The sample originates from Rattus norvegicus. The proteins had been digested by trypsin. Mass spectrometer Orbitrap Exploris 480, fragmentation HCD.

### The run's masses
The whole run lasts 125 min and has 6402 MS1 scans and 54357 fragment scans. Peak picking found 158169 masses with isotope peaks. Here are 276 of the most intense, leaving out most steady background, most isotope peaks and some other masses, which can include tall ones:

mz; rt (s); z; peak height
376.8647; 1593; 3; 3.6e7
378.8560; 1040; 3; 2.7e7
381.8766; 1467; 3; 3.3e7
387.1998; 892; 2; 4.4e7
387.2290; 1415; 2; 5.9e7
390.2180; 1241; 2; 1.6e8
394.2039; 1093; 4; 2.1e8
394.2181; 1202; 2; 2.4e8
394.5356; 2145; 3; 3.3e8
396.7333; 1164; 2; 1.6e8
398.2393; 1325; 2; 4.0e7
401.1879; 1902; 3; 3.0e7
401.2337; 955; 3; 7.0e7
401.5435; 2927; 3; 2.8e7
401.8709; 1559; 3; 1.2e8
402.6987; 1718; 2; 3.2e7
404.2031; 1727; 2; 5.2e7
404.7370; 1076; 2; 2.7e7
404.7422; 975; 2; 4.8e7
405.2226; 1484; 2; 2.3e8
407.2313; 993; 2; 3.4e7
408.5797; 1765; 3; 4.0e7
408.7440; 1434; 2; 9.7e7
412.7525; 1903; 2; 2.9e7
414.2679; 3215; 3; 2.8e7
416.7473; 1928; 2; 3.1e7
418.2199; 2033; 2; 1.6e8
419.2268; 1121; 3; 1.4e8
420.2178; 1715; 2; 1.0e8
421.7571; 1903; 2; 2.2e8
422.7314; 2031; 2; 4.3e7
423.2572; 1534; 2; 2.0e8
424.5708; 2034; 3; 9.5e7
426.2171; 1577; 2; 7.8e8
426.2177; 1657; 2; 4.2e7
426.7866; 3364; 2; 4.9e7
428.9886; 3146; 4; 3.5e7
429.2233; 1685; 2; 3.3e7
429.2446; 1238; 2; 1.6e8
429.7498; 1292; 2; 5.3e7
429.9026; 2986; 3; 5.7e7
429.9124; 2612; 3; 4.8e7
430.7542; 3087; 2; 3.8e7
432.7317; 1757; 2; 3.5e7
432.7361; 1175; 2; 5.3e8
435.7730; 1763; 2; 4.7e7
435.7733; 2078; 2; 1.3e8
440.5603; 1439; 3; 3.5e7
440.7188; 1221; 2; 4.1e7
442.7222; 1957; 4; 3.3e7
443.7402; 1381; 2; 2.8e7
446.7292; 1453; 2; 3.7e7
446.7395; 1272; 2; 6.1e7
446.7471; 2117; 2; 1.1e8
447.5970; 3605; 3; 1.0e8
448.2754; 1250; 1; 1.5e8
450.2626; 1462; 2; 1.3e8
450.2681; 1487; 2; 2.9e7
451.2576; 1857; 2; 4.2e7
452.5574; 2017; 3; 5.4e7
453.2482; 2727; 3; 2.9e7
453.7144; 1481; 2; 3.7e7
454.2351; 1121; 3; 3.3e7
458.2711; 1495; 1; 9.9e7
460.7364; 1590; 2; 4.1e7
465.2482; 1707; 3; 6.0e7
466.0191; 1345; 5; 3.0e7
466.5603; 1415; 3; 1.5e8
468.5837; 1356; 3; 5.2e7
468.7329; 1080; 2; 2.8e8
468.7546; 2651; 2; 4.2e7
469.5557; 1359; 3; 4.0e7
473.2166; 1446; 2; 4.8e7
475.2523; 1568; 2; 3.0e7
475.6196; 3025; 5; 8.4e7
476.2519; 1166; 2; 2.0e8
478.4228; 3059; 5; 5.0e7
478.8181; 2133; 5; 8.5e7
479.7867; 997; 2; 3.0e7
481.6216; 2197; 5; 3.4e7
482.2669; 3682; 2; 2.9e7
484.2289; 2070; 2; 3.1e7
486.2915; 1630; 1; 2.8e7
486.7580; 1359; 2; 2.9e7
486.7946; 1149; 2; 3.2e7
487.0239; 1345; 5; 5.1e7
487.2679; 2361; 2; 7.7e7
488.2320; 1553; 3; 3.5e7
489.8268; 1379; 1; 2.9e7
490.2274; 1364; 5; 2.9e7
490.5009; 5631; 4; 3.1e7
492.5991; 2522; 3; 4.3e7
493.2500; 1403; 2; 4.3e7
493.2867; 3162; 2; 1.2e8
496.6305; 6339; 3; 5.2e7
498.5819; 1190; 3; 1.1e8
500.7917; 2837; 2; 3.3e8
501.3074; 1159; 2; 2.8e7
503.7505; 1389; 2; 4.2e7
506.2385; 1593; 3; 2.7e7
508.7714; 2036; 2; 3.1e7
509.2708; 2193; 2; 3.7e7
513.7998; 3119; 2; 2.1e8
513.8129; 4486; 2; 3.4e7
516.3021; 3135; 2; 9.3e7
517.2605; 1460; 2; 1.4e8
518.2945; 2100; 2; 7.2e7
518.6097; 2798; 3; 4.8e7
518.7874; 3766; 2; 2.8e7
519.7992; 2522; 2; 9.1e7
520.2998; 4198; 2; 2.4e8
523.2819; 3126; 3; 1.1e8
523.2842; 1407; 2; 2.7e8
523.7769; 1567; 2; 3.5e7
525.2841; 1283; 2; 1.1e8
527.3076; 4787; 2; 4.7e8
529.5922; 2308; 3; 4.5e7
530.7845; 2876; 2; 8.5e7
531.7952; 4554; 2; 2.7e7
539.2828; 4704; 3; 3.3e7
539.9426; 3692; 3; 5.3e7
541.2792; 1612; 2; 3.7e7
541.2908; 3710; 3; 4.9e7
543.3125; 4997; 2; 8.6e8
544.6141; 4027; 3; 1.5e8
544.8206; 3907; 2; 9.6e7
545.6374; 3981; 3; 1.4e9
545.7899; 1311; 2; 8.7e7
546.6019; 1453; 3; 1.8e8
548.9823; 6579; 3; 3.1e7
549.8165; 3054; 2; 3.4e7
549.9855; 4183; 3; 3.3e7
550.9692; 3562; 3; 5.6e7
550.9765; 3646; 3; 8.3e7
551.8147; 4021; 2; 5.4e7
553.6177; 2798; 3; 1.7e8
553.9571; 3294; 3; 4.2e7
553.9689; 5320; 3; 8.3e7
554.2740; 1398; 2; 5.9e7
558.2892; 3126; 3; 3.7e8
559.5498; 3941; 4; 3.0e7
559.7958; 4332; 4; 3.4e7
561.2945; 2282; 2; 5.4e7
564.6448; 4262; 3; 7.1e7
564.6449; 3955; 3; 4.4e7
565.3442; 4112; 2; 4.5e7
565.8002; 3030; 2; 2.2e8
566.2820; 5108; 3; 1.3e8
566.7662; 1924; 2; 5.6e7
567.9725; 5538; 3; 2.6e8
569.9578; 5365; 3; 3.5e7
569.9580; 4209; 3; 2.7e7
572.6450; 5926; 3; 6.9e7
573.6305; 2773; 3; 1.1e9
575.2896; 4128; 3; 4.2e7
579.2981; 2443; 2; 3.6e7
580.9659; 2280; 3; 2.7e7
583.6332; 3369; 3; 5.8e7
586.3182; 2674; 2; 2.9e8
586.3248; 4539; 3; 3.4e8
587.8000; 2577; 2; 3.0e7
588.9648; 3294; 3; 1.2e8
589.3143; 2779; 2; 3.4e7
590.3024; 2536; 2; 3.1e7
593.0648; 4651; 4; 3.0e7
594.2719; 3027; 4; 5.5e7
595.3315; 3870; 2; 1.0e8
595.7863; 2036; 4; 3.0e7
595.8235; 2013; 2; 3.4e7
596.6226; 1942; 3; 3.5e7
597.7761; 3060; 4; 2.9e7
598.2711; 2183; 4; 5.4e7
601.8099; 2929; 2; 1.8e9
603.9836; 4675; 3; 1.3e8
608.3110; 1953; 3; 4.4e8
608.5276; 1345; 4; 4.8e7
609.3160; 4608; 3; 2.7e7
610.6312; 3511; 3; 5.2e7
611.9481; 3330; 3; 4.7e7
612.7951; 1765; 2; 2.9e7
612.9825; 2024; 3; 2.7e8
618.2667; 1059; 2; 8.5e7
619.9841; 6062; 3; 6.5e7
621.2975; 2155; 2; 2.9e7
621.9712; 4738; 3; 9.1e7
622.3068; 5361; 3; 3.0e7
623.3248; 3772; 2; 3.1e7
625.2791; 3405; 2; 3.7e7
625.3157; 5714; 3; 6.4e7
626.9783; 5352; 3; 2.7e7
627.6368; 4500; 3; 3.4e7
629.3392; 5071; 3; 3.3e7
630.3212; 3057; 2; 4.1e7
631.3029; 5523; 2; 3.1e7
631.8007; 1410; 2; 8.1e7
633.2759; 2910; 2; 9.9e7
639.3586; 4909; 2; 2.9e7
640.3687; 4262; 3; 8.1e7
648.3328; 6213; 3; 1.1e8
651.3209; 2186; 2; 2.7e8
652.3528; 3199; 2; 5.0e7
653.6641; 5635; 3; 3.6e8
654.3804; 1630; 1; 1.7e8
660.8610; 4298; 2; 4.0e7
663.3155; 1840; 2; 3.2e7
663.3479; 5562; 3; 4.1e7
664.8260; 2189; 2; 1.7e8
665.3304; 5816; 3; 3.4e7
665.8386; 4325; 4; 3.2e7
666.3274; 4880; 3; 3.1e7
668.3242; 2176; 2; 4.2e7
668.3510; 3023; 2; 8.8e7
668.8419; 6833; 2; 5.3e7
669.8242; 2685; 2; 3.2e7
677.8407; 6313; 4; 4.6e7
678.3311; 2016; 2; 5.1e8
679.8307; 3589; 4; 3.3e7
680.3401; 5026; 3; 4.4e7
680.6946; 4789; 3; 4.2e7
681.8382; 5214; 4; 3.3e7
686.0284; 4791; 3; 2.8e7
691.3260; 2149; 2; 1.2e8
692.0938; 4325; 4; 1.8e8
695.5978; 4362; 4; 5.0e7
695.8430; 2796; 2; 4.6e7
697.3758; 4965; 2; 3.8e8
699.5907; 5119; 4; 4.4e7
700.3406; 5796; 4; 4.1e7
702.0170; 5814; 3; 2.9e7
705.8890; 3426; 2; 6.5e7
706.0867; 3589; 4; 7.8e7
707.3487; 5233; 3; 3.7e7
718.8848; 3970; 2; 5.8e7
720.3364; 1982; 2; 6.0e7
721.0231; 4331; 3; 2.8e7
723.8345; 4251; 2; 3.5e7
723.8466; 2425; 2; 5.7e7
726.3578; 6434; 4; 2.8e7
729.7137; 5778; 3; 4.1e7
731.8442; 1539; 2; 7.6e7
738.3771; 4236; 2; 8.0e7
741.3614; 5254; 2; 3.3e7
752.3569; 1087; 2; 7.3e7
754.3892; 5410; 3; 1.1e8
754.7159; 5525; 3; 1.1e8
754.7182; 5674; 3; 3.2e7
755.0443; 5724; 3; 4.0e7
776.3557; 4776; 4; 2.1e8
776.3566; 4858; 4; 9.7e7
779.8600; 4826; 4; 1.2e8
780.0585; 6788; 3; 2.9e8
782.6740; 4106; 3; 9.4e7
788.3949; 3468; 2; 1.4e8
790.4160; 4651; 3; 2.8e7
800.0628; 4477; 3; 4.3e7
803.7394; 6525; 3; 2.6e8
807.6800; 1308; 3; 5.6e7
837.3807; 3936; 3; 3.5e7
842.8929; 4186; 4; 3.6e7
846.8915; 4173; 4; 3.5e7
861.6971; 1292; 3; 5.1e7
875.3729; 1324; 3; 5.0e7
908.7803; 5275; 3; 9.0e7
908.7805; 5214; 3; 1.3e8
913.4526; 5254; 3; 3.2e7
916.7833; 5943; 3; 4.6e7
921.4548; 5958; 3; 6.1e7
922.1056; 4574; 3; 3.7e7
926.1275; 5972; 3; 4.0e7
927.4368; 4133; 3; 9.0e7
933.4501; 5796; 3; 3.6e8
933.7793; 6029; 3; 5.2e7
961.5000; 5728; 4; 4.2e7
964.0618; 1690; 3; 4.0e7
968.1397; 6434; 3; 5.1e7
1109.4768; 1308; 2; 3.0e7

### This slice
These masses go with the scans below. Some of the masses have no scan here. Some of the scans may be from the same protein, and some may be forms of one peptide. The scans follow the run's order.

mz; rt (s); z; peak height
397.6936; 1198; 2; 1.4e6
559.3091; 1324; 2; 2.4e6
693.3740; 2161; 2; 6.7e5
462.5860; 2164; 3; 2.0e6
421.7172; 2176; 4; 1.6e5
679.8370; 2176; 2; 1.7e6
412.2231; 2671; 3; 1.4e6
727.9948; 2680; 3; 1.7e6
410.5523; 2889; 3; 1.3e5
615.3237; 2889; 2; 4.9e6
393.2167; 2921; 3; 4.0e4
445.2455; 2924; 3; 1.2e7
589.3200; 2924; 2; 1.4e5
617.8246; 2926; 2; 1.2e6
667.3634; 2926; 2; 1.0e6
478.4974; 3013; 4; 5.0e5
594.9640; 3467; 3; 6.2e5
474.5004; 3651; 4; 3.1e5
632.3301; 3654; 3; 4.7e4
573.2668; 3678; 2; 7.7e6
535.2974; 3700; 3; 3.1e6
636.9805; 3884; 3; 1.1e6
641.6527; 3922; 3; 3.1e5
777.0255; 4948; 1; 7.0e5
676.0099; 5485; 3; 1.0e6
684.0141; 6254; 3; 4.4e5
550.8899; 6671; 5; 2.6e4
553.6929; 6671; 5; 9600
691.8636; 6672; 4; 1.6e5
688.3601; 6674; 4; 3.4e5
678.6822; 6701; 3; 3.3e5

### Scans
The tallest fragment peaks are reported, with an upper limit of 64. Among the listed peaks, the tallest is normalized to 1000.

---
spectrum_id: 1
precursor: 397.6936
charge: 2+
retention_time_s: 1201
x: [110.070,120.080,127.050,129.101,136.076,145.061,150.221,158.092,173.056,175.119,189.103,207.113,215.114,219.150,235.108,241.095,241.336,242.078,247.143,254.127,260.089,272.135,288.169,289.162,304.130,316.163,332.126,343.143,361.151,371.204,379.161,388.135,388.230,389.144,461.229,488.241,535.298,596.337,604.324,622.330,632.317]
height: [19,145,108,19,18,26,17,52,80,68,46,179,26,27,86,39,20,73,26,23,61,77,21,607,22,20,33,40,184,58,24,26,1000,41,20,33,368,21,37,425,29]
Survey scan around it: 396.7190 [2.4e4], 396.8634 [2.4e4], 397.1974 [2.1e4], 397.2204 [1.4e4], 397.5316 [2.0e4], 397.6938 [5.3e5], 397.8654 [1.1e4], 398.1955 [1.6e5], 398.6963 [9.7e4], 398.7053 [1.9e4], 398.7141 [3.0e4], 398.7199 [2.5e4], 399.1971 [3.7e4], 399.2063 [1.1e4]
Peptide candidates: {"GDSFVGGR": "99%"}
Source protein: Succinate-semialdehyde dehydrogenase, mitochondrial (Aldh5a1, P51650)
Labelled peaks:
175.119	y1
289.162	y3
388.230	y4
535.298	y5
622.330	y6
173.056	b2
260.089	b3
158.092	y1-NH3
215.114	y2-NH3
272.135	y3-NH3
371.204	y4-NH3
604.324	y6-H2O
242.078	b3-H2O
389.144	b4-H2O
145.061	a2
207.113	int(SF-CO)
219.150	int(FV-CO)
235.108	int(SF)
247.143	int(FV)
120.080	imm F

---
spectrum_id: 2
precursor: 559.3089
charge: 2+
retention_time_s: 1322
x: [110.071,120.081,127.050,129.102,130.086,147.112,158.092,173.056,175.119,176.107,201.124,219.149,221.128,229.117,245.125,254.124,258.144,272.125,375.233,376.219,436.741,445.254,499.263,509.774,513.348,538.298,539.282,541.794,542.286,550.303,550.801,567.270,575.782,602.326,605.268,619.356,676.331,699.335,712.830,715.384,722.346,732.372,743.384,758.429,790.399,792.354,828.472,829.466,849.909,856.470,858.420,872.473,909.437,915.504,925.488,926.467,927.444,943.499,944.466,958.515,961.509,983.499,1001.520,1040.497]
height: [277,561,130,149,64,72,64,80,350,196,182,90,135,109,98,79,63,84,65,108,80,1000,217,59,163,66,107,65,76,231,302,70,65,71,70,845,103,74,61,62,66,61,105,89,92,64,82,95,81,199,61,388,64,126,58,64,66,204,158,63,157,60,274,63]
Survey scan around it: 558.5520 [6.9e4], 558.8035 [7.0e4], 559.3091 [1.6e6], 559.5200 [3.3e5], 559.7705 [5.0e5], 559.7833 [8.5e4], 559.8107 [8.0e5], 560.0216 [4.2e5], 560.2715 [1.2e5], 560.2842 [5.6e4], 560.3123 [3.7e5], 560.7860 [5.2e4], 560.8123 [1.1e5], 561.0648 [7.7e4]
Peptide candidates: {"VENRPFLSR": "98%"}
Source protein: Neurotrimin (Ntm, Q62718)
Labelled peaks:
175.119	y1
375.233	y3
619.356	y5
445.254	y7++
509.774	y8++
229.117	b2
499.263	b4
743.384	b6
856.470	b7
943.499	b8
158.092	y1-NH3
245.125	y2-NH3
602.326	y5-NH3
758.429	y6-NH3
872.473	y7-NH3
436.741	y7-NH3++
1001.520	y8-NH3
925.488	b8-H2O
926.467	b8-NH3
201.124	a2
715.384	a6
828.472	a7
915.504	a8
550.303	prec-H2O++
550.801	prec-NH3++
120.081	imm F

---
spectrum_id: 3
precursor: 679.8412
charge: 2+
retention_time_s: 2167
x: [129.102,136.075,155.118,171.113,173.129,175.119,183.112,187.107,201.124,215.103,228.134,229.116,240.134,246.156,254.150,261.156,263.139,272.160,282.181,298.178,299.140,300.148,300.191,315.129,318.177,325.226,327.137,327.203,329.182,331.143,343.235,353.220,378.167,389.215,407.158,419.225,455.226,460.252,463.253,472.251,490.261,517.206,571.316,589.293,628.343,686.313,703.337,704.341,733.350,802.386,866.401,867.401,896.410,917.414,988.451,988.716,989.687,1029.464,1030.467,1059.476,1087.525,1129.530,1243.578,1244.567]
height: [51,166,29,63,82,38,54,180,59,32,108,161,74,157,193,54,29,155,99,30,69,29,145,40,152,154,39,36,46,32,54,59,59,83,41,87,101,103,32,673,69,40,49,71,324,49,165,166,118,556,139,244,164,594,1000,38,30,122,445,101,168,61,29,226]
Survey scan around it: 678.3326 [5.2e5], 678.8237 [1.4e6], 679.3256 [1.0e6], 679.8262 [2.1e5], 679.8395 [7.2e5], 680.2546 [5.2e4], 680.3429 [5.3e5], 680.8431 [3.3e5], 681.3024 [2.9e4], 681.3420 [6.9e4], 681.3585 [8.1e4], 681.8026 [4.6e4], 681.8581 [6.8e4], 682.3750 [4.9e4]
Peptide candidates: {"LGTVADC(pam)GVPEAR": "90%"}
Source protein: Succinate-semialdehyde dehydrogenase, mitochondrial (Aldh5a1, P51650)
Labelled peaks:
175.119	y1
246.156	y2
472.251	y4
571.316	y5
628.343	y6
802.386	y7
917.414	y8
988.451	y9
1087.525	y10
171.113	b2
272.160	b3
455.226	y4-NH3
254.150	b3-H2O
353.220	b4-H2O
173.129	int(TV-CO)
183.112	int(TV-H2O)
201.124	int(TV)
329.182	int(GTVA)
331.143	int(C(pam)GV)

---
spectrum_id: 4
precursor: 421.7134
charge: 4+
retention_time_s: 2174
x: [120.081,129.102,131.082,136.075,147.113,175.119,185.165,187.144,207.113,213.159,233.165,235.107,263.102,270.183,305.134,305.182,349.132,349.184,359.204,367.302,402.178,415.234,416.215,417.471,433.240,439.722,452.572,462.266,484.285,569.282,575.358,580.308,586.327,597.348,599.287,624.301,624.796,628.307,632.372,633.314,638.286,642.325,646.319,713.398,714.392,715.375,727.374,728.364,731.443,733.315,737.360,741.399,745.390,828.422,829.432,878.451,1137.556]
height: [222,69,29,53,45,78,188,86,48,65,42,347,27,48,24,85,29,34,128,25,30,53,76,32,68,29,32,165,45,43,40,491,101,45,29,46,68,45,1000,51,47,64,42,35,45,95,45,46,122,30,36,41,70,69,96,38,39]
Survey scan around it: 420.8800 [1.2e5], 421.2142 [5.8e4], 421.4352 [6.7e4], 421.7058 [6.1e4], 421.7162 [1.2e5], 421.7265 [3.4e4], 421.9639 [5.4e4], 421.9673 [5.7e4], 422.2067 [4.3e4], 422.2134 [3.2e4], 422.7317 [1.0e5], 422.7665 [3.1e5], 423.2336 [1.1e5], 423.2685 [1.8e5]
Peptide candidates: {"ASFLQC(cam)VHVAEGHTK": "90%"}
Source protein: Kinesin-like protein KIF21A (Kif21a, D3ZCG2)
Labelled peaks:
147.113	y1
642.325	y6
741.399	y7
878.451	y8
439.722	y8++
1137.556	y10
569.282	y10++
633.314	y11++
129.102	y1-H2O
624.301	y6-H2O
624.796	y11-NH3++
131.082	a2
120.081	imm F

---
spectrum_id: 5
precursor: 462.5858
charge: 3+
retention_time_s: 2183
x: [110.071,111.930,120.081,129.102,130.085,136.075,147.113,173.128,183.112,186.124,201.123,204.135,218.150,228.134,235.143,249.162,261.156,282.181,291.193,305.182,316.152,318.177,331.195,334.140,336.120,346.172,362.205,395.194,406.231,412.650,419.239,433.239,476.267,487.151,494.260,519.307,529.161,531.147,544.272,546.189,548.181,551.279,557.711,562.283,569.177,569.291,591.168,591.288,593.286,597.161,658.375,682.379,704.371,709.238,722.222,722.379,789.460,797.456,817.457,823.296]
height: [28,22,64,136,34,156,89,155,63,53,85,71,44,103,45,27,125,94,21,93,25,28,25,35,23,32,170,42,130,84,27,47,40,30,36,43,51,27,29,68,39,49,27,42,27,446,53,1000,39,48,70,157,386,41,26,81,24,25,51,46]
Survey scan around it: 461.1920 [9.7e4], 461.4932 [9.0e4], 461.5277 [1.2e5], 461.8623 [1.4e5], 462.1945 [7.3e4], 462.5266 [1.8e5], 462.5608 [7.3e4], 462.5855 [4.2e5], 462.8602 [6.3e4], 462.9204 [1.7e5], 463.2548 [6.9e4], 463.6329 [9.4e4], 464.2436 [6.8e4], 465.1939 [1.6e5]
Peptide candidates: {"RVYGDIIYTSAK": "99%"}
Source protein: Succinate-semialdehyde dehydrogenase, mitochondrial (Aldh5a1, P51650)
Labelled peaks:
147.113	y1
218.150	y2
305.182	y3
406.231	y4
569.291	y5
682.379	y6
419.239	b3
476.267	b4
591.288	b5
704.371	b6
817.457	b7
129.102	y1-H2O
130.085	y1-NH3
201.123	y2-NH3
551.279	y5-H2O
120.081	b2-NH3++
789.460	a7
336.120	int(YGD)
136.075	imm Y

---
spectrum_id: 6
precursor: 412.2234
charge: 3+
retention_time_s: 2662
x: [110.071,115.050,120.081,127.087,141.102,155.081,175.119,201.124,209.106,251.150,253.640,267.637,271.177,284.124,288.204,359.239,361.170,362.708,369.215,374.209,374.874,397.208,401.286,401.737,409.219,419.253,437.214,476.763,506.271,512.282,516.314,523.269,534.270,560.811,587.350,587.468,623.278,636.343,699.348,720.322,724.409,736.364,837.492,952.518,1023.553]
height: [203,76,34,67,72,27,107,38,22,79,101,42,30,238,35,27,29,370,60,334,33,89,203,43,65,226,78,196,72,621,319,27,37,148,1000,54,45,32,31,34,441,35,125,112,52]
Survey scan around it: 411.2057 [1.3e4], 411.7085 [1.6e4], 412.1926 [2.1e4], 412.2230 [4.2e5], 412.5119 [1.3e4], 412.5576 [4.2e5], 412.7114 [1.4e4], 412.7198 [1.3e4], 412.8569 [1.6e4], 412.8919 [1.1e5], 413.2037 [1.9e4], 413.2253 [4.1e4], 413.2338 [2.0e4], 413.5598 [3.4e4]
Peptide candidates: {"GGPADLHADLLR": "99%"}
Source protein: Succinate-semialdehyde dehydrogenase, mitochondrial (Aldh5a1, P51650)
Labelled peaks:
175.119	y1
288.204	y2
401.286	y3
516.314	y4
587.350	y5
724.409	y6
362.708	y6++
837.492	y7
419.253	y7++
952.518	y8
476.763	y8++
1023.553	y9
512.282	y9++
560.811	y10++
374.209	y10+++
115.050	b2
271.177	y2-NH3
127.087	int(GP-CO)
155.081	int(GP)
251.150	int(LH)
284.124	int(PAD)
397.208	int(PADL)
437.214	int(ADLH)
534.270	int(PADLH)
110.071	imm H

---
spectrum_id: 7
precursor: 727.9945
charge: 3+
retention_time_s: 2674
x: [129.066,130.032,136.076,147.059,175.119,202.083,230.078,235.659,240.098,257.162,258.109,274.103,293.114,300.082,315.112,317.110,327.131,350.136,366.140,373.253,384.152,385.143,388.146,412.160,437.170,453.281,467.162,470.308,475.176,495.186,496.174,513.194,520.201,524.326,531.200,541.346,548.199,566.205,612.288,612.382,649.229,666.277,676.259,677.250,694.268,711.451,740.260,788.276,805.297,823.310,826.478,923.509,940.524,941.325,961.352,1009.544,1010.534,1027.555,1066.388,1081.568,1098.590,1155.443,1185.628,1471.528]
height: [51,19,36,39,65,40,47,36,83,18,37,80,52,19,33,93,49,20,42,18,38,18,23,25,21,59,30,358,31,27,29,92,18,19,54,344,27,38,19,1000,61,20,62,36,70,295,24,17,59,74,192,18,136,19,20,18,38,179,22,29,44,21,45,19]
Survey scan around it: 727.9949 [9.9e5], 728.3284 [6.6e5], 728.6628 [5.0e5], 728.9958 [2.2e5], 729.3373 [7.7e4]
Peptide candidates: {"EQSGEYEC(pam)SASNDVAAPVVR": "90%"}
Source protein: Neurotrimin (Ntm, Q62718)
Labelled peaks:
175.119	y1
373.253	y3
470.308	y4
235.659	y4++
541.346	y5
612.382	y6
711.451	y7
826.478	y8
940.524	y9
1027.555	y10
1098.590	y11
1185.628	y12
258.109	b2
531.200	b5
694.268	b6
823.310	b7
1471.528	b13
257.162	y2-NH3
453.281	y4-NH3
1009.544	y10-H2O
1010.534	y10-NH3
1081.568	y11-NH3
240.098	b2-H2O
327.131	b3-H2O
384.152	b4-H2O
513.194	b5-H2O
676.259	b6-H2O
805.297	b7-H2O
1066.388	b9-H2O
666.277	a6
202.083	int(SN)
230.078	int(ND)
274.103	int(SGE)
293.114	int(EY)
317.110	int(SND)
350.136	int(GEY)
388.146	int(ASND)
437.170	int(SGEY)
467.162	int(YEC(pam))
136.076	imm Y

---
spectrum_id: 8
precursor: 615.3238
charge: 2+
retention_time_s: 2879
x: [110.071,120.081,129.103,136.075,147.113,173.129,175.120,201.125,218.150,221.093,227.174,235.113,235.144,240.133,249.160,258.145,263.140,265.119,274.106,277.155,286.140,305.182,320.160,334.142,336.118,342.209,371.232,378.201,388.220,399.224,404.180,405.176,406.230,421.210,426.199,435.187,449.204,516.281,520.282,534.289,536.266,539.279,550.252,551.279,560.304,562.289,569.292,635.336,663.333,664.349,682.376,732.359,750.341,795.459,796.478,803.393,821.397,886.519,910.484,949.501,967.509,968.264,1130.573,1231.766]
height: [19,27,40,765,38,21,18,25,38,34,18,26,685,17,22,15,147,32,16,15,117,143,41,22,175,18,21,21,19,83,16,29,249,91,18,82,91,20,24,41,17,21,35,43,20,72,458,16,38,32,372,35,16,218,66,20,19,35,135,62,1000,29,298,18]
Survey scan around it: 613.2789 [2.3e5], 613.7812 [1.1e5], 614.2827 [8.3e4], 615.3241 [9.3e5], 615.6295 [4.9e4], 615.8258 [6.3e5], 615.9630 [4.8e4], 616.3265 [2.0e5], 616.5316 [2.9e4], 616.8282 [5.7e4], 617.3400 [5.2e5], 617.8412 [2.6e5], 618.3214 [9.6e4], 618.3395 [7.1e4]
Compared with scan 5, the neutral mass is about 156.10 Da lighter. The peaks in common include scan 5's y1, y2, y3, y4, y5 and y6. Moved by the same mass: scan 5's b3 to 263.140 (b2 here), b4 to 320.160 (b3 here), b5 to 435.187 (b4 here).
Peptide candidates: {"VYGDIIYTSAK": "99%"}
Source protein: Succinate-semialdehyde dehydrogenase, mitochondrial (Aldh5a1, P51650)
Labelled peaks:
147.113	y1
218.150	y2
305.182	y3
406.230	y4
569.292	y5
682.376	y6
795.459	y7
910.484	y8
967.509	y9
1130.573	y10
263.140	b2
320.160	b3
435.187	b4
129.103	y1-H2O
201.125	y2-NH3
388.220	y4-H2O
551.279	y5-H2O
949.501	y9-H2O
235.144	a2
221.093	int(YG)
227.174	int(II)
249.160	int(IY-CO)
265.119	int(YT)
277.155	int(IY)
286.140	int(GDI)
336.118	int(YGD)
378.201	int(IYT)
399.224	int(GDII)
449.204	int(YGDI)
136.075	imm Y

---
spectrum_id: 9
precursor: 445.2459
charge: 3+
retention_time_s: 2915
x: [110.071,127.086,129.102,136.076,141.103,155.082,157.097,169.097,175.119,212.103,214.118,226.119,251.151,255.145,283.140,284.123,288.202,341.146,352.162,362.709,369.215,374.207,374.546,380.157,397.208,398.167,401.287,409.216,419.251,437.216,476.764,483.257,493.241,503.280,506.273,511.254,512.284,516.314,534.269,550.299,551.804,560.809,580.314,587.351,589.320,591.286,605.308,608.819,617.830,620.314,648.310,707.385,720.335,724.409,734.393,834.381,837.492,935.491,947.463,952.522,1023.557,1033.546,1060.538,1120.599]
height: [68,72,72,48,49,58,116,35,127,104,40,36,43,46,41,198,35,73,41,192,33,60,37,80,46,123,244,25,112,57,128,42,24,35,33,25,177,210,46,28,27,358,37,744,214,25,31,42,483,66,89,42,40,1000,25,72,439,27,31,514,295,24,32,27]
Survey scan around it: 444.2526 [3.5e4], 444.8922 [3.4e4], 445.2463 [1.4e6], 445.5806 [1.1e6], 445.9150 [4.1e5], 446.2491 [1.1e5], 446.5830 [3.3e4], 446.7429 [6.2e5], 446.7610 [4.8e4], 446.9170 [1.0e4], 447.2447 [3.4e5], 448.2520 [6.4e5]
Compared with scan 6, the neutral mass is about 99.07 Da heavier. Recurring here: that scan's y7, y7++, y8, y8++, y9, y9++, y10++ and y10+++. Shifted by that mass: that scan's b2 to 214.118 (b3 here).
Peptide candidates: {"VGGPADLHADLLR": "99%"}
Source protein: Succinate-semialdehyde dehydrogenase, mitochondrial (Aldh5a1, P51650)
Labelled peaks:
175.119	y1
288.202	y2
401.287	y3
516.314	y4
587.351	y5
724.409	y6
362.709	y6++
837.492	y7
419.251	y7++
952.522	y8
476.764	y8++
1023.557	y9
512.284	y9++
560.809	y10++
374.207	y10+++
589.320	y11++
617.830	y12++
157.097	b2
214.118	b3
580.314	b12++
707.385	y6-NH3
935.491	y8-NH3
503.280	y9-H2O++
551.804	y10-H2O++
608.819	y12-H2O++
129.102	a2
127.086	int(GP-CO)
141.103	int(PA-CO)
155.082	int(GP)
169.097	int(PA)
212.103	int(GGP)
226.119	int(GPA)
251.151	int(LH)
283.140	int(GGPA)
284.123	int(PAD)
341.146	int(GPAD)
397.208	int(PADL)
437.216	int(ADLH)
534.269	int(PADLH)
605.308	int(PADLHA)
110.071	imm H

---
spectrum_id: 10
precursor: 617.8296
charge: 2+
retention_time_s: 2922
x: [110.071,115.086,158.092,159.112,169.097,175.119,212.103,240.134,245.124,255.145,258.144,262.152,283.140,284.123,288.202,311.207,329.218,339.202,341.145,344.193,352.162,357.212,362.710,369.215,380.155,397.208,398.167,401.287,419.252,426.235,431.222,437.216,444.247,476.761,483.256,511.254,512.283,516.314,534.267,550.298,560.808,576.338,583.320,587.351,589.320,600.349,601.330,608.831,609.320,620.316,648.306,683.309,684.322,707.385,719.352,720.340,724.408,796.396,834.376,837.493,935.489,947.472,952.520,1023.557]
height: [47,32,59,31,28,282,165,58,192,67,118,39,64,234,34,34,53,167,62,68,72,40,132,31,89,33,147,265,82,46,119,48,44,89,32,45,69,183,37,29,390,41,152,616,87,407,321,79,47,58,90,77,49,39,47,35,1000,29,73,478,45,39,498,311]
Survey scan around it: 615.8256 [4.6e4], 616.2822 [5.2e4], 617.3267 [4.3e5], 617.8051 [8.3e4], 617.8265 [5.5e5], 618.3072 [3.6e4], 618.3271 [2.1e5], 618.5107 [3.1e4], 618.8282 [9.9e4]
The same neutral mass as scan 6, at another charge, but 4 min later. The peaks in common include that scan's y6++, y7, y7++, y8, y8++, y9, y9++ and y10++.
Peptide candidates: {"GGPADLHADLLR": "99%"}
Source protein: Succinate-semialdehyde dehydrogenase, mitochondrial (Aldh5a1, P51650)
Labelled peaks:
175.119	y1
288.202	y2
401.287	y3
516.314	y4
587.351	y5
724.408	y6
362.710	y6++
837.493	y7
419.252	y7++
952.520	y8
476.761	y8++
1023.557	y9
512.283	y9++
560.808	y10++
589.320	y11++
212.103	b3
283.140	b4
398.167	b5
511.254	b6
648.306	b7
719.352	b8
834.376	b9
158.092	y1-NH3
707.385	y6-NH3
935.489	y8-NH3
380.155	b5-H2O
255.145	a4
483.256	a6
620.316	a7
608.831	prec-H2O++
609.320	prec-NH3++
169.097	int(PA)
284.123	int(PAD)
341.145	int(GPAD)
397.208	int(PADL)
437.216	int(ADLH)
534.267	int(PADLH)
110.071	imm H

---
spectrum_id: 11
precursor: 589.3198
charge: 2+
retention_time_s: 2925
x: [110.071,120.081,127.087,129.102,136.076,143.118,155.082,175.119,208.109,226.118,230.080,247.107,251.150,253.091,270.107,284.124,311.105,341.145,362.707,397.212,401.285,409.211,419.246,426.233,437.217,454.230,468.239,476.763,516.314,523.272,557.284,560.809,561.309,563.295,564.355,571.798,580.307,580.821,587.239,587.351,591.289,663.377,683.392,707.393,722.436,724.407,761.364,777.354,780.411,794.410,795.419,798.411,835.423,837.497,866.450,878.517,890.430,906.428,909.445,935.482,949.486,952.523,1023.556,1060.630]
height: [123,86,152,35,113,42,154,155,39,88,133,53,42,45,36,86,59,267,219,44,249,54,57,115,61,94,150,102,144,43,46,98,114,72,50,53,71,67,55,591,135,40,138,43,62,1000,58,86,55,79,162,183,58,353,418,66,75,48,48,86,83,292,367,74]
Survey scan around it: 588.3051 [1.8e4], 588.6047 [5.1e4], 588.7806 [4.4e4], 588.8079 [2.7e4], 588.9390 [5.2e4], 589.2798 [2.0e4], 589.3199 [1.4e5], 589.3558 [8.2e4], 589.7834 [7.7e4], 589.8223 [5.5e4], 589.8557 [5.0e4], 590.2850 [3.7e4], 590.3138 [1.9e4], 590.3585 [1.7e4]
Compared with scan 10, this peptide measures about 57.02 Da lighter. The two peak together, so the shorter may have broken off the longer in the ion source. Recurring here: that scan's y6, y6++, y7, y7++, y8, y8++, y9 and y10++. Shifted by that mass: scan 10's b3 to 155.082 (b2 here), b4 to 226.118 (b3 here), b5 to 341.145 (b4 here), b6 to 454.230 (b5 here), b7 to 591.289 (b6 here).
Peptide candidates: {"GPADLHADLLR": "99%"}
Source protein: Succinate-semialdehyde dehydrogenase, mitochondrial (Aldh5a1, P51650)
Labelled peaks:
175.119	y1
401.285	y3
516.314	y4
587.351	y5
724.407	y6
362.707	y6++
837.497	y7
419.246	y7++
952.523	y8
476.763	y8++
1023.556	y9
560.809	y10++
155.082	b2
226.118	b3
341.145	b4
454.230	b5
591.289	b6
777.354	b8
890.430	b9
707.393	y6-NH3
935.482	y8-NH3
208.109	b3-H2O
127.087	a2
426.233	a5
563.295	a6
580.307	prec-H2O++
251.150	int(LH)
284.124	int(PAD)
437.217	int(ADLH)
110.071	imm H
561.309	y10++ iso1

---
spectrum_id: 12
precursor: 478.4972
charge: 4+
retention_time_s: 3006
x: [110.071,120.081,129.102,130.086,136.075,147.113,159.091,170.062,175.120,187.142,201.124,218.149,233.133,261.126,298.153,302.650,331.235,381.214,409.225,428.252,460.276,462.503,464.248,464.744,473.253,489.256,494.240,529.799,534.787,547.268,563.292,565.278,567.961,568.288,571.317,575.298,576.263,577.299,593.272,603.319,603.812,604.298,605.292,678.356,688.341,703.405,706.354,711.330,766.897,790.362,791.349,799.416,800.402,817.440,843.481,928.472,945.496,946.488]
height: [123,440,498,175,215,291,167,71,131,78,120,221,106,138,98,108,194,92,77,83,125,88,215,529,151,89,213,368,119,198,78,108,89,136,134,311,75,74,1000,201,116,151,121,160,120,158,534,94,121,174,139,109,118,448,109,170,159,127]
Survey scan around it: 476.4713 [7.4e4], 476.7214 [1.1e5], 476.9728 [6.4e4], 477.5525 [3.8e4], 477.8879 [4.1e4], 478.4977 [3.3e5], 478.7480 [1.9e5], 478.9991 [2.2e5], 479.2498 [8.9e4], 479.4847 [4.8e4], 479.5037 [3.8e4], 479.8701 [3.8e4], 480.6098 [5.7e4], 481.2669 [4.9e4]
Peptide candidates: {"KWYDLM(ox)IQNKDELAK": "99%"}
Source protein: Succinate-semialdehyde dehydrogenase, mitochondrial (Aldh5a1, P51650)
Labelled peaks:
147.113	y1
218.149	y2
331.235	y3
460.276	y4
575.298	y5
703.405	y6
817.440	y7
409.225	y7++
945.496	y8
473.253	y8++
529.799	y9++
603.319	y10++
593.272	b4
706.354	b5
565.278	b13+++
129.102	y1-H2O
130.086	y1-NH3
201.124	y2-NH3
800.402	y7-NH3
928.472	y8-NH3
464.248	y8-H2O++
464.744	y8-NH3++
571.317	y10-CH4SO++
298.153	b2-NH3
688.341	b5-H2O
678.356	a5
233.133	int(LM(ox)-CO)
261.126	int(LM(ox))
136.075	imm Y
159.091	imm W

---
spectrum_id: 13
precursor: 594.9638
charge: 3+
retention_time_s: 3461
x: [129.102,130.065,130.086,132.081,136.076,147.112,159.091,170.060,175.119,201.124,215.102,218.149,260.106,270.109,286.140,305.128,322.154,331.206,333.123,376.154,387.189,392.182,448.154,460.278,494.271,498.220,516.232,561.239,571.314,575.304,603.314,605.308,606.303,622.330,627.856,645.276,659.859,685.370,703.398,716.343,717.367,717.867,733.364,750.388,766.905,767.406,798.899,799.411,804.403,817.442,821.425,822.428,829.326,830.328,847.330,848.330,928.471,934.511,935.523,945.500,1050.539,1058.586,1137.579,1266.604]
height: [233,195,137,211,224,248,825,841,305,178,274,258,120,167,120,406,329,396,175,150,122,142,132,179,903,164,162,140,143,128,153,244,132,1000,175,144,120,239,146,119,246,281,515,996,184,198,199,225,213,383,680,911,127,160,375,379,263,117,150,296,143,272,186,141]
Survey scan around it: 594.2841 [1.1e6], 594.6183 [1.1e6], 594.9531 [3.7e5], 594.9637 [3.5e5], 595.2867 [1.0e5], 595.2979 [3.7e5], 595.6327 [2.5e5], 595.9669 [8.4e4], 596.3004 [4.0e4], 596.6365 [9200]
Compared with scan 12, the neutral mass is about 128.09 Da lighter. The peaks in common include that scan's y1, y2, y4, y5, y6, y7, y8 and y10++.
Peptide candidates: {"WYDLM(ox)IQNKDELAK": "99%"}
Source protein: Succinate-semialdehyde dehydrogenase, mitochondrial (Aldh5a1, P51650)
Labelled peaks:
147.112	y1
218.149	y2
460.278	y4
575.304	y5
703.398	y6
817.442	y7
945.500	y8
1058.586	y9
603.314	y10++
659.859	y11++
717.367	y12++
798.899	y13++
129.102	y1-H2O
130.086	y1-NH3
201.124	y2-NH3
928.471	y8-NH3
571.314	y10-CH4SO++
627.856	y11-CH4SO++
685.370	y12-CH4SO++
766.905	y13-CH4SO++
322.154	a2
376.154	int(DLM(ox))
392.182	int(YDL)
136.076	imm Y
159.091	imm W
717.867	y12++ iso1
767.406	y13-CH4SO++ iso1
Probable second peptide in the scan: VDATEESDLAQQYGVR (3+, m/z 594.28): y1 175.119, b2 215.102, b3 286.140, b4 387.189, y4 494.271, b5 516.232, y5 622.330, b6 645.276, y6 750.388, y7 821.425, b8 847.330, y8 934.511

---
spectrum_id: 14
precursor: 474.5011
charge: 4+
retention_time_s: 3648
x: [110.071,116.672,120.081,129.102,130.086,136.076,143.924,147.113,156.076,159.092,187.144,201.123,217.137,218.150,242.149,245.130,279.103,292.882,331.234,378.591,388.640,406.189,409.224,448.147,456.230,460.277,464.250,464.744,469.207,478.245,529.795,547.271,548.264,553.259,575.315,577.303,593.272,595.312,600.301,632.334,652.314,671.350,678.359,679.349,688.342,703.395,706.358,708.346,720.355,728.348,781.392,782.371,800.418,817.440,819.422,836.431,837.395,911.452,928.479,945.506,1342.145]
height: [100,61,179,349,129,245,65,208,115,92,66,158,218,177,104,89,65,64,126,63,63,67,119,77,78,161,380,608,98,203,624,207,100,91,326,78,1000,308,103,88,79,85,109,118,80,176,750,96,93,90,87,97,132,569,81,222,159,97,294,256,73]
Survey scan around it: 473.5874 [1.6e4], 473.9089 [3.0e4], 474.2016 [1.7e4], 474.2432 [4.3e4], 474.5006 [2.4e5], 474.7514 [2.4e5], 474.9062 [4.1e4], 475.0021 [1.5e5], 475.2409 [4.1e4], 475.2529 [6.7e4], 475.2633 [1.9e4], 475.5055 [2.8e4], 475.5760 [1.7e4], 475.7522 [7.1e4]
Against scan 12, this peptide measures about 15.98 Da lighter. The peaks in common include scan 12's y2, y3, y4, y6, y7, y7++, y8 and y9++. Moved by the same mass, divided by the ion's charge: scan 12's y10++ to 595.312.
Peptide candidates: {"KWYDLMIQNKDELAK": "99%"}
Source protein: Succinate-semialdehyde dehydrogenase, mitochondrial (Aldh5a1, P51650)
Labelled peaks:
147.113	y1
218.150	y2
331.234	y3
460.277	y4
703.395	y6
817.440	y7
409.224	y7++
945.506	y8
529.795	y9++
595.312	y10++
478.245	b3
593.272	b4
706.358	b5
837.395	b6
129.102	y1-H2O
130.086	y1-NH3
201.123	y2-NH3
800.418	y7-NH3
928.479	y8-NH3
464.250	y8-H2O++
464.744	y8-NH3++
688.342	b5-H2O
678.359	a5
632.334	prec+++
217.137	int(LM-CO)
242.149	int(IQ)
245.130	int(LM)
136.076	imm Y
159.092	imm W

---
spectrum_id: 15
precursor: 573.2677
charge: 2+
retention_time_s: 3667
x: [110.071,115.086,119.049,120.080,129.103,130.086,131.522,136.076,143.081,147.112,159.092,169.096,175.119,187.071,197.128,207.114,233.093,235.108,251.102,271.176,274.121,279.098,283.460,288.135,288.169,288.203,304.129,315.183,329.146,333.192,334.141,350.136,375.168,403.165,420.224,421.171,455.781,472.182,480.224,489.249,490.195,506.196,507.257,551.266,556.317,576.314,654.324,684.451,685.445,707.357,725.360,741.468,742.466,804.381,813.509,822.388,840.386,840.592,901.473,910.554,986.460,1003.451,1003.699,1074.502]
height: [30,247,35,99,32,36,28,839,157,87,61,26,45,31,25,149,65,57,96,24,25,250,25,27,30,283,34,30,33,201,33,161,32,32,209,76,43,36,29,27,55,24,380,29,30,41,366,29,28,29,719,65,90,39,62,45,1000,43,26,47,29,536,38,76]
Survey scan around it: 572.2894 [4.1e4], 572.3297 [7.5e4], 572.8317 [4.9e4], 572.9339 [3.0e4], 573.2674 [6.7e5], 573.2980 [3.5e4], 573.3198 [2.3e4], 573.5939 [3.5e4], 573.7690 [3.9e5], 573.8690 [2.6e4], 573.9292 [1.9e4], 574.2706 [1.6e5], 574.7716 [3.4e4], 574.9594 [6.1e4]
Peptide candidates: {"AAYDAFSSWK": "99%"}
Source protein: Succinate-semialdehyde dehydrogenase, mitochondrial (Aldh5a1, P51650)
Labelled peaks:
147.112	y1
333.192	y2
420.224	y3
507.257	y4
654.324	y5
725.360	y6
840.386	y7
1003.451	y8
143.081	b2
421.171	b4
129.103	y1-H2O
130.086	y1-NH3
315.183	y2-H2O
489.249	y4-H2O
707.357	y6-H2O
288.135	b3-H2O
403.165	b4-H2O
115.086	a2
187.071	int(DA)
207.114	int(AY-CO)
235.108	int(AY)
251.102	int(YD-CO)
274.121	int(SW)
279.098	int(YD)
334.141	int(DAF)
350.136	int(AYD)
120.080	imm F
136.076	imm Y
159.092	imm W

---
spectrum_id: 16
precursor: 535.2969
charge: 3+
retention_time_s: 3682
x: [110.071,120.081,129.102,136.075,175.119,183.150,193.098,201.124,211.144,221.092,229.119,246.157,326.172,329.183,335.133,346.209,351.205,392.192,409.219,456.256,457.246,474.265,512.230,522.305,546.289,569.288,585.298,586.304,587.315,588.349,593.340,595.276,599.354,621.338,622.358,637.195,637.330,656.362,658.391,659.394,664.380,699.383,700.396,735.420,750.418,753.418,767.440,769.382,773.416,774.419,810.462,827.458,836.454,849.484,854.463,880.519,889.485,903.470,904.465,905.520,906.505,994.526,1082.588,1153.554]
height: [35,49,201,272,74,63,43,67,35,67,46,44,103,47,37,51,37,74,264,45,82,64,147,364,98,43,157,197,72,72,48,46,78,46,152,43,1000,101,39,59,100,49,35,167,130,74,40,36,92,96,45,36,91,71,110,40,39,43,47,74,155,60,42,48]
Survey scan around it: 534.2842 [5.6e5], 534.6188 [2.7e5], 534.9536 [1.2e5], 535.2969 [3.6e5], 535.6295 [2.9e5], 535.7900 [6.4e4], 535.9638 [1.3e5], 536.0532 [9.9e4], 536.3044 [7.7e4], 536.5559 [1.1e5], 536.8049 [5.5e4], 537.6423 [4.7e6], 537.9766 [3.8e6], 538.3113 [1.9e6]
Peptide candidates: {"LKPIDADTIDIYAR": "99%"}
Source protein: Gamma-aminobutyric acid receptor subunit delta (Gabrd, P18506)
Labelled peaks:
175.119	y1
246.157	y2
409.219	y3
522.305	y4
637.330	y5
750.418	y6
753.418	b7
854.463	b8
1082.588	b10
392.192	y3-NH3
836.454	b8-H2O
183.150	int(PI-CO)
201.124	int(ID-CO)
211.144	int(PI)
229.119	int(ID)
326.172	int(PID)
136.075	imm Y
Probable second peptide in the scan: NKLNDLEDALQQAK (3+, m/z 533.95): y3 346.209, b5 585.298, y6 658.391, y7 773.416

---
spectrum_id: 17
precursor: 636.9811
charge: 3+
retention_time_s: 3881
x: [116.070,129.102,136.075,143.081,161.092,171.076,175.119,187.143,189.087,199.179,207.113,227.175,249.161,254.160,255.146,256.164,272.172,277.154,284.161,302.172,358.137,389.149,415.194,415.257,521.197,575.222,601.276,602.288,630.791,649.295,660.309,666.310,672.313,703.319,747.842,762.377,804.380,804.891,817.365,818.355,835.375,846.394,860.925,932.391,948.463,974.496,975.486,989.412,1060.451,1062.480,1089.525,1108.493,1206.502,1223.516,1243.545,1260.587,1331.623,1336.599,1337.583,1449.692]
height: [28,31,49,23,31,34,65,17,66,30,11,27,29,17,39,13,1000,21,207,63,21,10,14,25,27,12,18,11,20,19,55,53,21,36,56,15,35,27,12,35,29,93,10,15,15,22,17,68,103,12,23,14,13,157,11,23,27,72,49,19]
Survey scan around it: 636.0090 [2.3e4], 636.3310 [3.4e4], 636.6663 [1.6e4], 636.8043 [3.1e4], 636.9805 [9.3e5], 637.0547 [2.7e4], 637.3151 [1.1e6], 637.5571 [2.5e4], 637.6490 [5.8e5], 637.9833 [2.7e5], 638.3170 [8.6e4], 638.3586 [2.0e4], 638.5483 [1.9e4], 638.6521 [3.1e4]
Peptide candidates: {"STILYAGNDKWC(cam)LDPR": "99%"}
Source protein: Neurotrimin (Ntm, Q62718)
Labelled peaks:
175.119	y1
272.172	y2
660.309	y5
846.394	y6
974.496	y7
1089.525	y8
602.288	y9++
1260.587	y10
630.791	y10++
1331.623	y11
666.310	y11++
747.842	y12++
804.380	y13++
860.925	y14++
189.087	b2
302.172	b3
415.257	b4
254.160	y2-H2O
255.146	y2-NH3
415.194	y6-NH3++
1243.545	y10-NH3
171.076	b2-H2O
284.161	b3-H2O
161.092	a2
199.179	int(IL-CO)
227.175	int(IL)
249.161	int(LY-CO)
277.154	int(LY)
358.137	int(AGND)
389.149	int(C(cam)LD)
136.075	imm Y

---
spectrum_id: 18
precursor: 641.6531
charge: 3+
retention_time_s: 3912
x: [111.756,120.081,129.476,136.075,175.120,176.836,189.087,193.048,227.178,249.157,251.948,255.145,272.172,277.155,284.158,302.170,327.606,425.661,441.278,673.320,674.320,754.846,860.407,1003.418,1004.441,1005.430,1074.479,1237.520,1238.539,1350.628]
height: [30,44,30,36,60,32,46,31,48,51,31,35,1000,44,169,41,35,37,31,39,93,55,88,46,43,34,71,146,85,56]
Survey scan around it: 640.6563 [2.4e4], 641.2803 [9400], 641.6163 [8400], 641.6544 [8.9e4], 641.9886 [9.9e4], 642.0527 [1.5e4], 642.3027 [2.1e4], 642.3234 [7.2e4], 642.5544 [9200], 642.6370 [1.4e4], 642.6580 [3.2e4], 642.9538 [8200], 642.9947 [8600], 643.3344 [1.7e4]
Peptide candidates: not identified

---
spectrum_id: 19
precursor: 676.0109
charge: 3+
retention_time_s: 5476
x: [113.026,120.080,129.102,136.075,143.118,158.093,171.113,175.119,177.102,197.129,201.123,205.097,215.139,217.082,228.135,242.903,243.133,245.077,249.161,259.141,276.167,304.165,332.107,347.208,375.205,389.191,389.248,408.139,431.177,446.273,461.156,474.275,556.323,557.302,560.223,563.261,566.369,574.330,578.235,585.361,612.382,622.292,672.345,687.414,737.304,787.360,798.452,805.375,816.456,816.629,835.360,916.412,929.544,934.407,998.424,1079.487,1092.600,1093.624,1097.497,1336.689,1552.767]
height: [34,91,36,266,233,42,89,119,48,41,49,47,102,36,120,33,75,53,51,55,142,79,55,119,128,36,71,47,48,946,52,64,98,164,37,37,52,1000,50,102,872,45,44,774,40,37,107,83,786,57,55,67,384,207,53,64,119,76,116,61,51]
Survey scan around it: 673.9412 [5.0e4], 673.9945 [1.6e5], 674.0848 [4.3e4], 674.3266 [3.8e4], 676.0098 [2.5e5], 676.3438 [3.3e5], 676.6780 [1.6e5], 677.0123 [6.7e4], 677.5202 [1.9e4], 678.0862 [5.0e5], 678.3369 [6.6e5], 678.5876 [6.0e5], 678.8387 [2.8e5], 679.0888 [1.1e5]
Peptide candidates: {"AVGFVSEDEYLEIQGITR": "99%"}
Source protein: Neurotrimin (Ntm, Q62718)
Labelled peaks:
175.119	y1
276.167	y2
389.248	y3
446.273	y4
574.330	y5
687.414	y6
816.456	y7
929.544	y8
1092.600	y9
1336.689	y11
1552.767	y13
171.113	b2
228.135	b3
375.205	b4
474.275	b5
805.375	b8
934.407	b9
1097.497	b10
158.093	y1-NH3
259.141	y2-NH3
556.323	y5-H2O
557.302	y5-NH3
798.452	y7-H2O
672.345	b7-H2O
787.360	b8-H2O
916.412	b9-H2O
1079.487	b10-H2O
143.118	a2
347.208	a4
177.102	int(GF-CO)
197.129	int(IT-H2O)
205.097	int(GF)
215.139	int(IT)
217.082	int(SE)
243.133	int(LE)
245.077	int(ED)
304.165	int(VGF)
332.107	int(SED)
408.139	int(DEY)
431.177	int(VSED)
461.156	int(SEDE)
120.080	imm F
136.075	imm Y

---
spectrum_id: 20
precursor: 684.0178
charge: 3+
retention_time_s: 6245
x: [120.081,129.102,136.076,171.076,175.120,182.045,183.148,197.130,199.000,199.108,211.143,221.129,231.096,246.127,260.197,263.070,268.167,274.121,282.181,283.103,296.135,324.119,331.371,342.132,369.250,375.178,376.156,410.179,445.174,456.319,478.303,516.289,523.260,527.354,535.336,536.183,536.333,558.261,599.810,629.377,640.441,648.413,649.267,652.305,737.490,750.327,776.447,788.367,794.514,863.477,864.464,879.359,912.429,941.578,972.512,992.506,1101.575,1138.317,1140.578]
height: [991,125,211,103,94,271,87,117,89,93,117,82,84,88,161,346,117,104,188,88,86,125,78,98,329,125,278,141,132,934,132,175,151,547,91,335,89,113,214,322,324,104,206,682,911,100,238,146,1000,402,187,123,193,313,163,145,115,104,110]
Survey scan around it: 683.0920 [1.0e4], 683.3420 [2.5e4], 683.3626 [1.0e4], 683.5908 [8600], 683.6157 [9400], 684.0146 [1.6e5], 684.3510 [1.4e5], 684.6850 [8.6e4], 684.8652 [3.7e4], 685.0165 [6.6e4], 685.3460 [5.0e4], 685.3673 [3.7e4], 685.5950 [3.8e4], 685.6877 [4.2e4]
Peptide candidates: {"DM(ox)LC(cam)ITEETFGPLAPVIK": "90%"}
Source protein: a variant or close relative of Succinate-semialdehyde dehydrogenase, mitochondrial (Aldh5a1, P51650)
Labelled peaks:
260.197	y2
456.319	y4
527.354	y5
640.441	y6
737.490	y7
369.250	y7++
794.514	y8
941.578	y9
263.070	b2
376.156	b3
536.183	b4
649.267	b5
879.359	b7
129.102	y1-H2O
183.148	int(PL-CO)
197.130	int(PV)
211.143	int(PL)
231.096	int(TE)
246.127	int(LC(cam)-CO)
268.167	int(GPL)
274.121	int(LC(cam))
282.181	int(PLA)
478.303	int(PLAPV)
120.081	imm F

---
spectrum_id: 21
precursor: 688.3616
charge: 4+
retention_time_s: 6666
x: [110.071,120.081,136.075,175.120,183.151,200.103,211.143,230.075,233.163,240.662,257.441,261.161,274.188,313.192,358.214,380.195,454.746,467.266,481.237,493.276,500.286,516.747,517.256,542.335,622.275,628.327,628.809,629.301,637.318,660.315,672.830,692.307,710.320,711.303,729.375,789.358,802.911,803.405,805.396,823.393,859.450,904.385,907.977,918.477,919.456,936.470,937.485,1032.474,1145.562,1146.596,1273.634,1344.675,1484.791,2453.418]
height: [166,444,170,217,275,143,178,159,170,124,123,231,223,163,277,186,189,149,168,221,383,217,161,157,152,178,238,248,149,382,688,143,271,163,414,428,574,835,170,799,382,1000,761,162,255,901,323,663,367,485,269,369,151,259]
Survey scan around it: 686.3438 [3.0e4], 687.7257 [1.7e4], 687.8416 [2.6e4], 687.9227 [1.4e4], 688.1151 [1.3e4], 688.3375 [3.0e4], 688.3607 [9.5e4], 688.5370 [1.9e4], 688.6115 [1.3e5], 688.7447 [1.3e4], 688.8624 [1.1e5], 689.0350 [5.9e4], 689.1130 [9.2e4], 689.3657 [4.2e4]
Peptide candidates: {"DNTIEHLLPLFLAQLKDEC(cam)PEVR": "99%"}
Source protein: Protein phosphatase 2 scaffold subunit A alpha (Ppp2r1a, A0ABK0LN53)
Labelled peaks:
175.120	y1
274.188	y2
500.286	y4
660.315	y5
789.358	y6
904.385	y7
1032.474	y8
516.747	y8++
1145.562	y9
1273.634	y10
637.318	y10++
1344.675	y11
672.830	y11++
729.375	y12++
802.911	y13++
859.450	y14++
907.977	y15++
230.075	b2
710.320	b6
823.393	b7
936.470	b8
1146.596	b10
628.809	y10-NH3++
692.307	b6-H2O
805.396	b7-H2O
918.477	b8-H2O
919.456	b8-NH3
183.151	int(LP-CO)
200.103	int(AQ)
211.143	int(LP)
233.163	int(LF-CO)
261.161	int(LF)
358.214	int(PLF)
380.195	int(IEH)
493.276	int(IEHL)
542.335	int(PLFLA)
110.071	imm H
120.081	imm F

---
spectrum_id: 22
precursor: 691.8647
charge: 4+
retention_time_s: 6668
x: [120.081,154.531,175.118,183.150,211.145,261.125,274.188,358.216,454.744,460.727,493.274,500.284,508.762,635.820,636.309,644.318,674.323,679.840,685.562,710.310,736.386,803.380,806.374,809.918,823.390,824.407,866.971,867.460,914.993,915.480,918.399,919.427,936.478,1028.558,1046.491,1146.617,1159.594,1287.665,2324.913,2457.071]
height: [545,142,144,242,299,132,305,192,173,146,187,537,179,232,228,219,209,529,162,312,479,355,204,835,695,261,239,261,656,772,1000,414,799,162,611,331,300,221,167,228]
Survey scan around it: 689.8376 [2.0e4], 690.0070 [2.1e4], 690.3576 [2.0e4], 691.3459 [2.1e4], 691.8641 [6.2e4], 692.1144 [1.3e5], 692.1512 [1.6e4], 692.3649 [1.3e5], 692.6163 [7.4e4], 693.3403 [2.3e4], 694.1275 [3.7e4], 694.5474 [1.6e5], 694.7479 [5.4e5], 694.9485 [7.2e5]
Compared with scan 21, this peptide measures about 14.01 Da heavier. The peaks in common include that scan's b6, b7, b8, b10, y1, y2 and y4. Shifted by that mass: that scan's y5 to 674.323, y6 to 803.380, y7 to 918.399, y8 to 1046.491, y9 to 1159.594.
Peptide candidates: {"DNTIEHLLPLFLAQLKDEC(pam)PEVR": "90%"}
Source protein: Protein phosphatase 2 scaffold subunit A alpha (Ppp2r1a, A0ABK0LN53)
Labelled peaks:
175.118	y1
274.188	y2
500.284	y4
674.323	y5
803.380	y6
918.399	y7
1046.491	y8
1159.594	y9
644.318	y10++
679.840	y11++
736.386	y12++
809.918	y13++
914.993	y15++
710.310	b6
823.390	b7
936.478	b8
1146.617	b10
806.374	b7-NH3
508.762	b9-NH3++
183.150	int(LP-CO)
211.145	int(LP)
358.216	int(PLF)
493.274	int(IEHL)
120.081	imm F

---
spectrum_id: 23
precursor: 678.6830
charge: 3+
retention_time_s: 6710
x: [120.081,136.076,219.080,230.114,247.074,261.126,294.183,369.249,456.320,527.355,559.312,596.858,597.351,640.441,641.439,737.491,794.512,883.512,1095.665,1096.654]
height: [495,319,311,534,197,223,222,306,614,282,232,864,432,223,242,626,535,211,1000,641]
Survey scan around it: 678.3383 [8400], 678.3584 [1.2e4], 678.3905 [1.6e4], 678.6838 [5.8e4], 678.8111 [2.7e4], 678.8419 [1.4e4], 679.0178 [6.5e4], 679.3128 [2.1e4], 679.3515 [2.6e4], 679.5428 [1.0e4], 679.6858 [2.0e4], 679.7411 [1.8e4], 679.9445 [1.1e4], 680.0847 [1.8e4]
Against scan 20, this peptide measures about 16.00 Da lighter. Shared peaks include that scan's y4, y5, y6, y7, y7++ and y8.
Peptide candidates: {"DMLC(cam)ITEETFGPLAPVIK": "90%"}
Source protein: a variant or close relative of Succinate-semialdehyde dehydrogenase, mitochondrial (Aldh5a1, P51650)
Labelled peaks:
456.320	y4
527.355	y5
640.441	y6
737.491	y7
369.249	y7++
794.512	y8
247.074	b2
219.080	a2
120.081	imm F

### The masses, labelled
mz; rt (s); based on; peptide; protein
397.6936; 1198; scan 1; GDSFVGGR; Aldh5a1
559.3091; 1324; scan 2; VENRPFLSR; Ntm
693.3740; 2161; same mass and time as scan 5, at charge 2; RVYGDIIYTSAK; Aldh5a1
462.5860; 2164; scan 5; RVYGDIIYTSAK; Aldh5a1
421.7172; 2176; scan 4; ASFLQC(cam)VHVAEGHTK; Kif21a
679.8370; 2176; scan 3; LGTVADC(pam)GVPEAR; Aldh5a1
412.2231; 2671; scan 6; GGPADLHADLLR; Aldh5a1
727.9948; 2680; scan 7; EQSGEYEC(pam)SASNDVAAPVVR; Ntm
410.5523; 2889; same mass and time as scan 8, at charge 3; VYGDIIYTSAK; Aldh5a1
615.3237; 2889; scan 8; VYGDIIYTSAK; Aldh5a1
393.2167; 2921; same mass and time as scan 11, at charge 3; GPADLHADLLR; Aldh5a1
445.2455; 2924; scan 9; VGGPADLHADLLR; Aldh5a1
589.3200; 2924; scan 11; GPADLHADLLR; Aldh5a1
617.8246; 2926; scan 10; GGPADLHADLLR; Aldh5a1
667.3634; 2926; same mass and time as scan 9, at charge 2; VGGPADLHADLLR; Aldh5a1
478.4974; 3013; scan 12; KWYDLM(ox)IQNKDELAK; Aldh5a1
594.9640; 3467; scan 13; WYDLM(ox)IQNKDELAK; Aldh5a1
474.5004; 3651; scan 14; KWYDLMIQNKDELAK; Aldh5a1
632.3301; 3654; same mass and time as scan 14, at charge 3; KWYDLMIQNKDELAK; Aldh5a1
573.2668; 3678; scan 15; AAYDAFSSWK; Aldh5a1
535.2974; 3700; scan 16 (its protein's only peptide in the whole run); LKPIDADTIDIYAR; Gabrd (rests on one peptide)
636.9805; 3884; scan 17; STILYAGNDKWC(cam)LDPR; Ntm
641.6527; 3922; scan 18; unknown; -
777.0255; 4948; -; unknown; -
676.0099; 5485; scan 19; AVGFVSEDEYLEIQGITR; Ntm
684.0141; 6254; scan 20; DM(ox)LC(cam)ITEETFGPLAPVIK; a variant or close relative of Aldh5a1
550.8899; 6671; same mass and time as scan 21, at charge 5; DNTIEHLLPLFLAQLKDEC(cam)PEVR; Ppp2r1a
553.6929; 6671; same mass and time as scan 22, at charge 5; DNTIEHLLPLFLAQLKDEC(pam)PEVR; Ppp2r1a
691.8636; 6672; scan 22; DNTIEHLLPLFLAQLKDEC(pam)PEVR; Ppp2r1a
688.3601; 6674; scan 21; DNTIEHLLPLFLAQLKDEC(cam)PEVR; Ppp2r1a
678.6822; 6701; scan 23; DMLC(cam)ITEETFGPLAPVIK; a variant or close relative of Aldh5a1

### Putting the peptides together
- Scans 1, 3, 5, 6, 8, 9, 10, 11, 12, 13, 14, 15, 20 and 23: 11 peptides of Succinate-semialdehyde dehydrogenase, mitochondrial (Aldh5a1, P51650) or of its close relatives.
- Scans 2, 7, 17 and 19: 4 peptides of Neurotrimin (Ntm, Q62718). These scans cover residues 72-87, 176-213 and 271-279 of its 344 residues.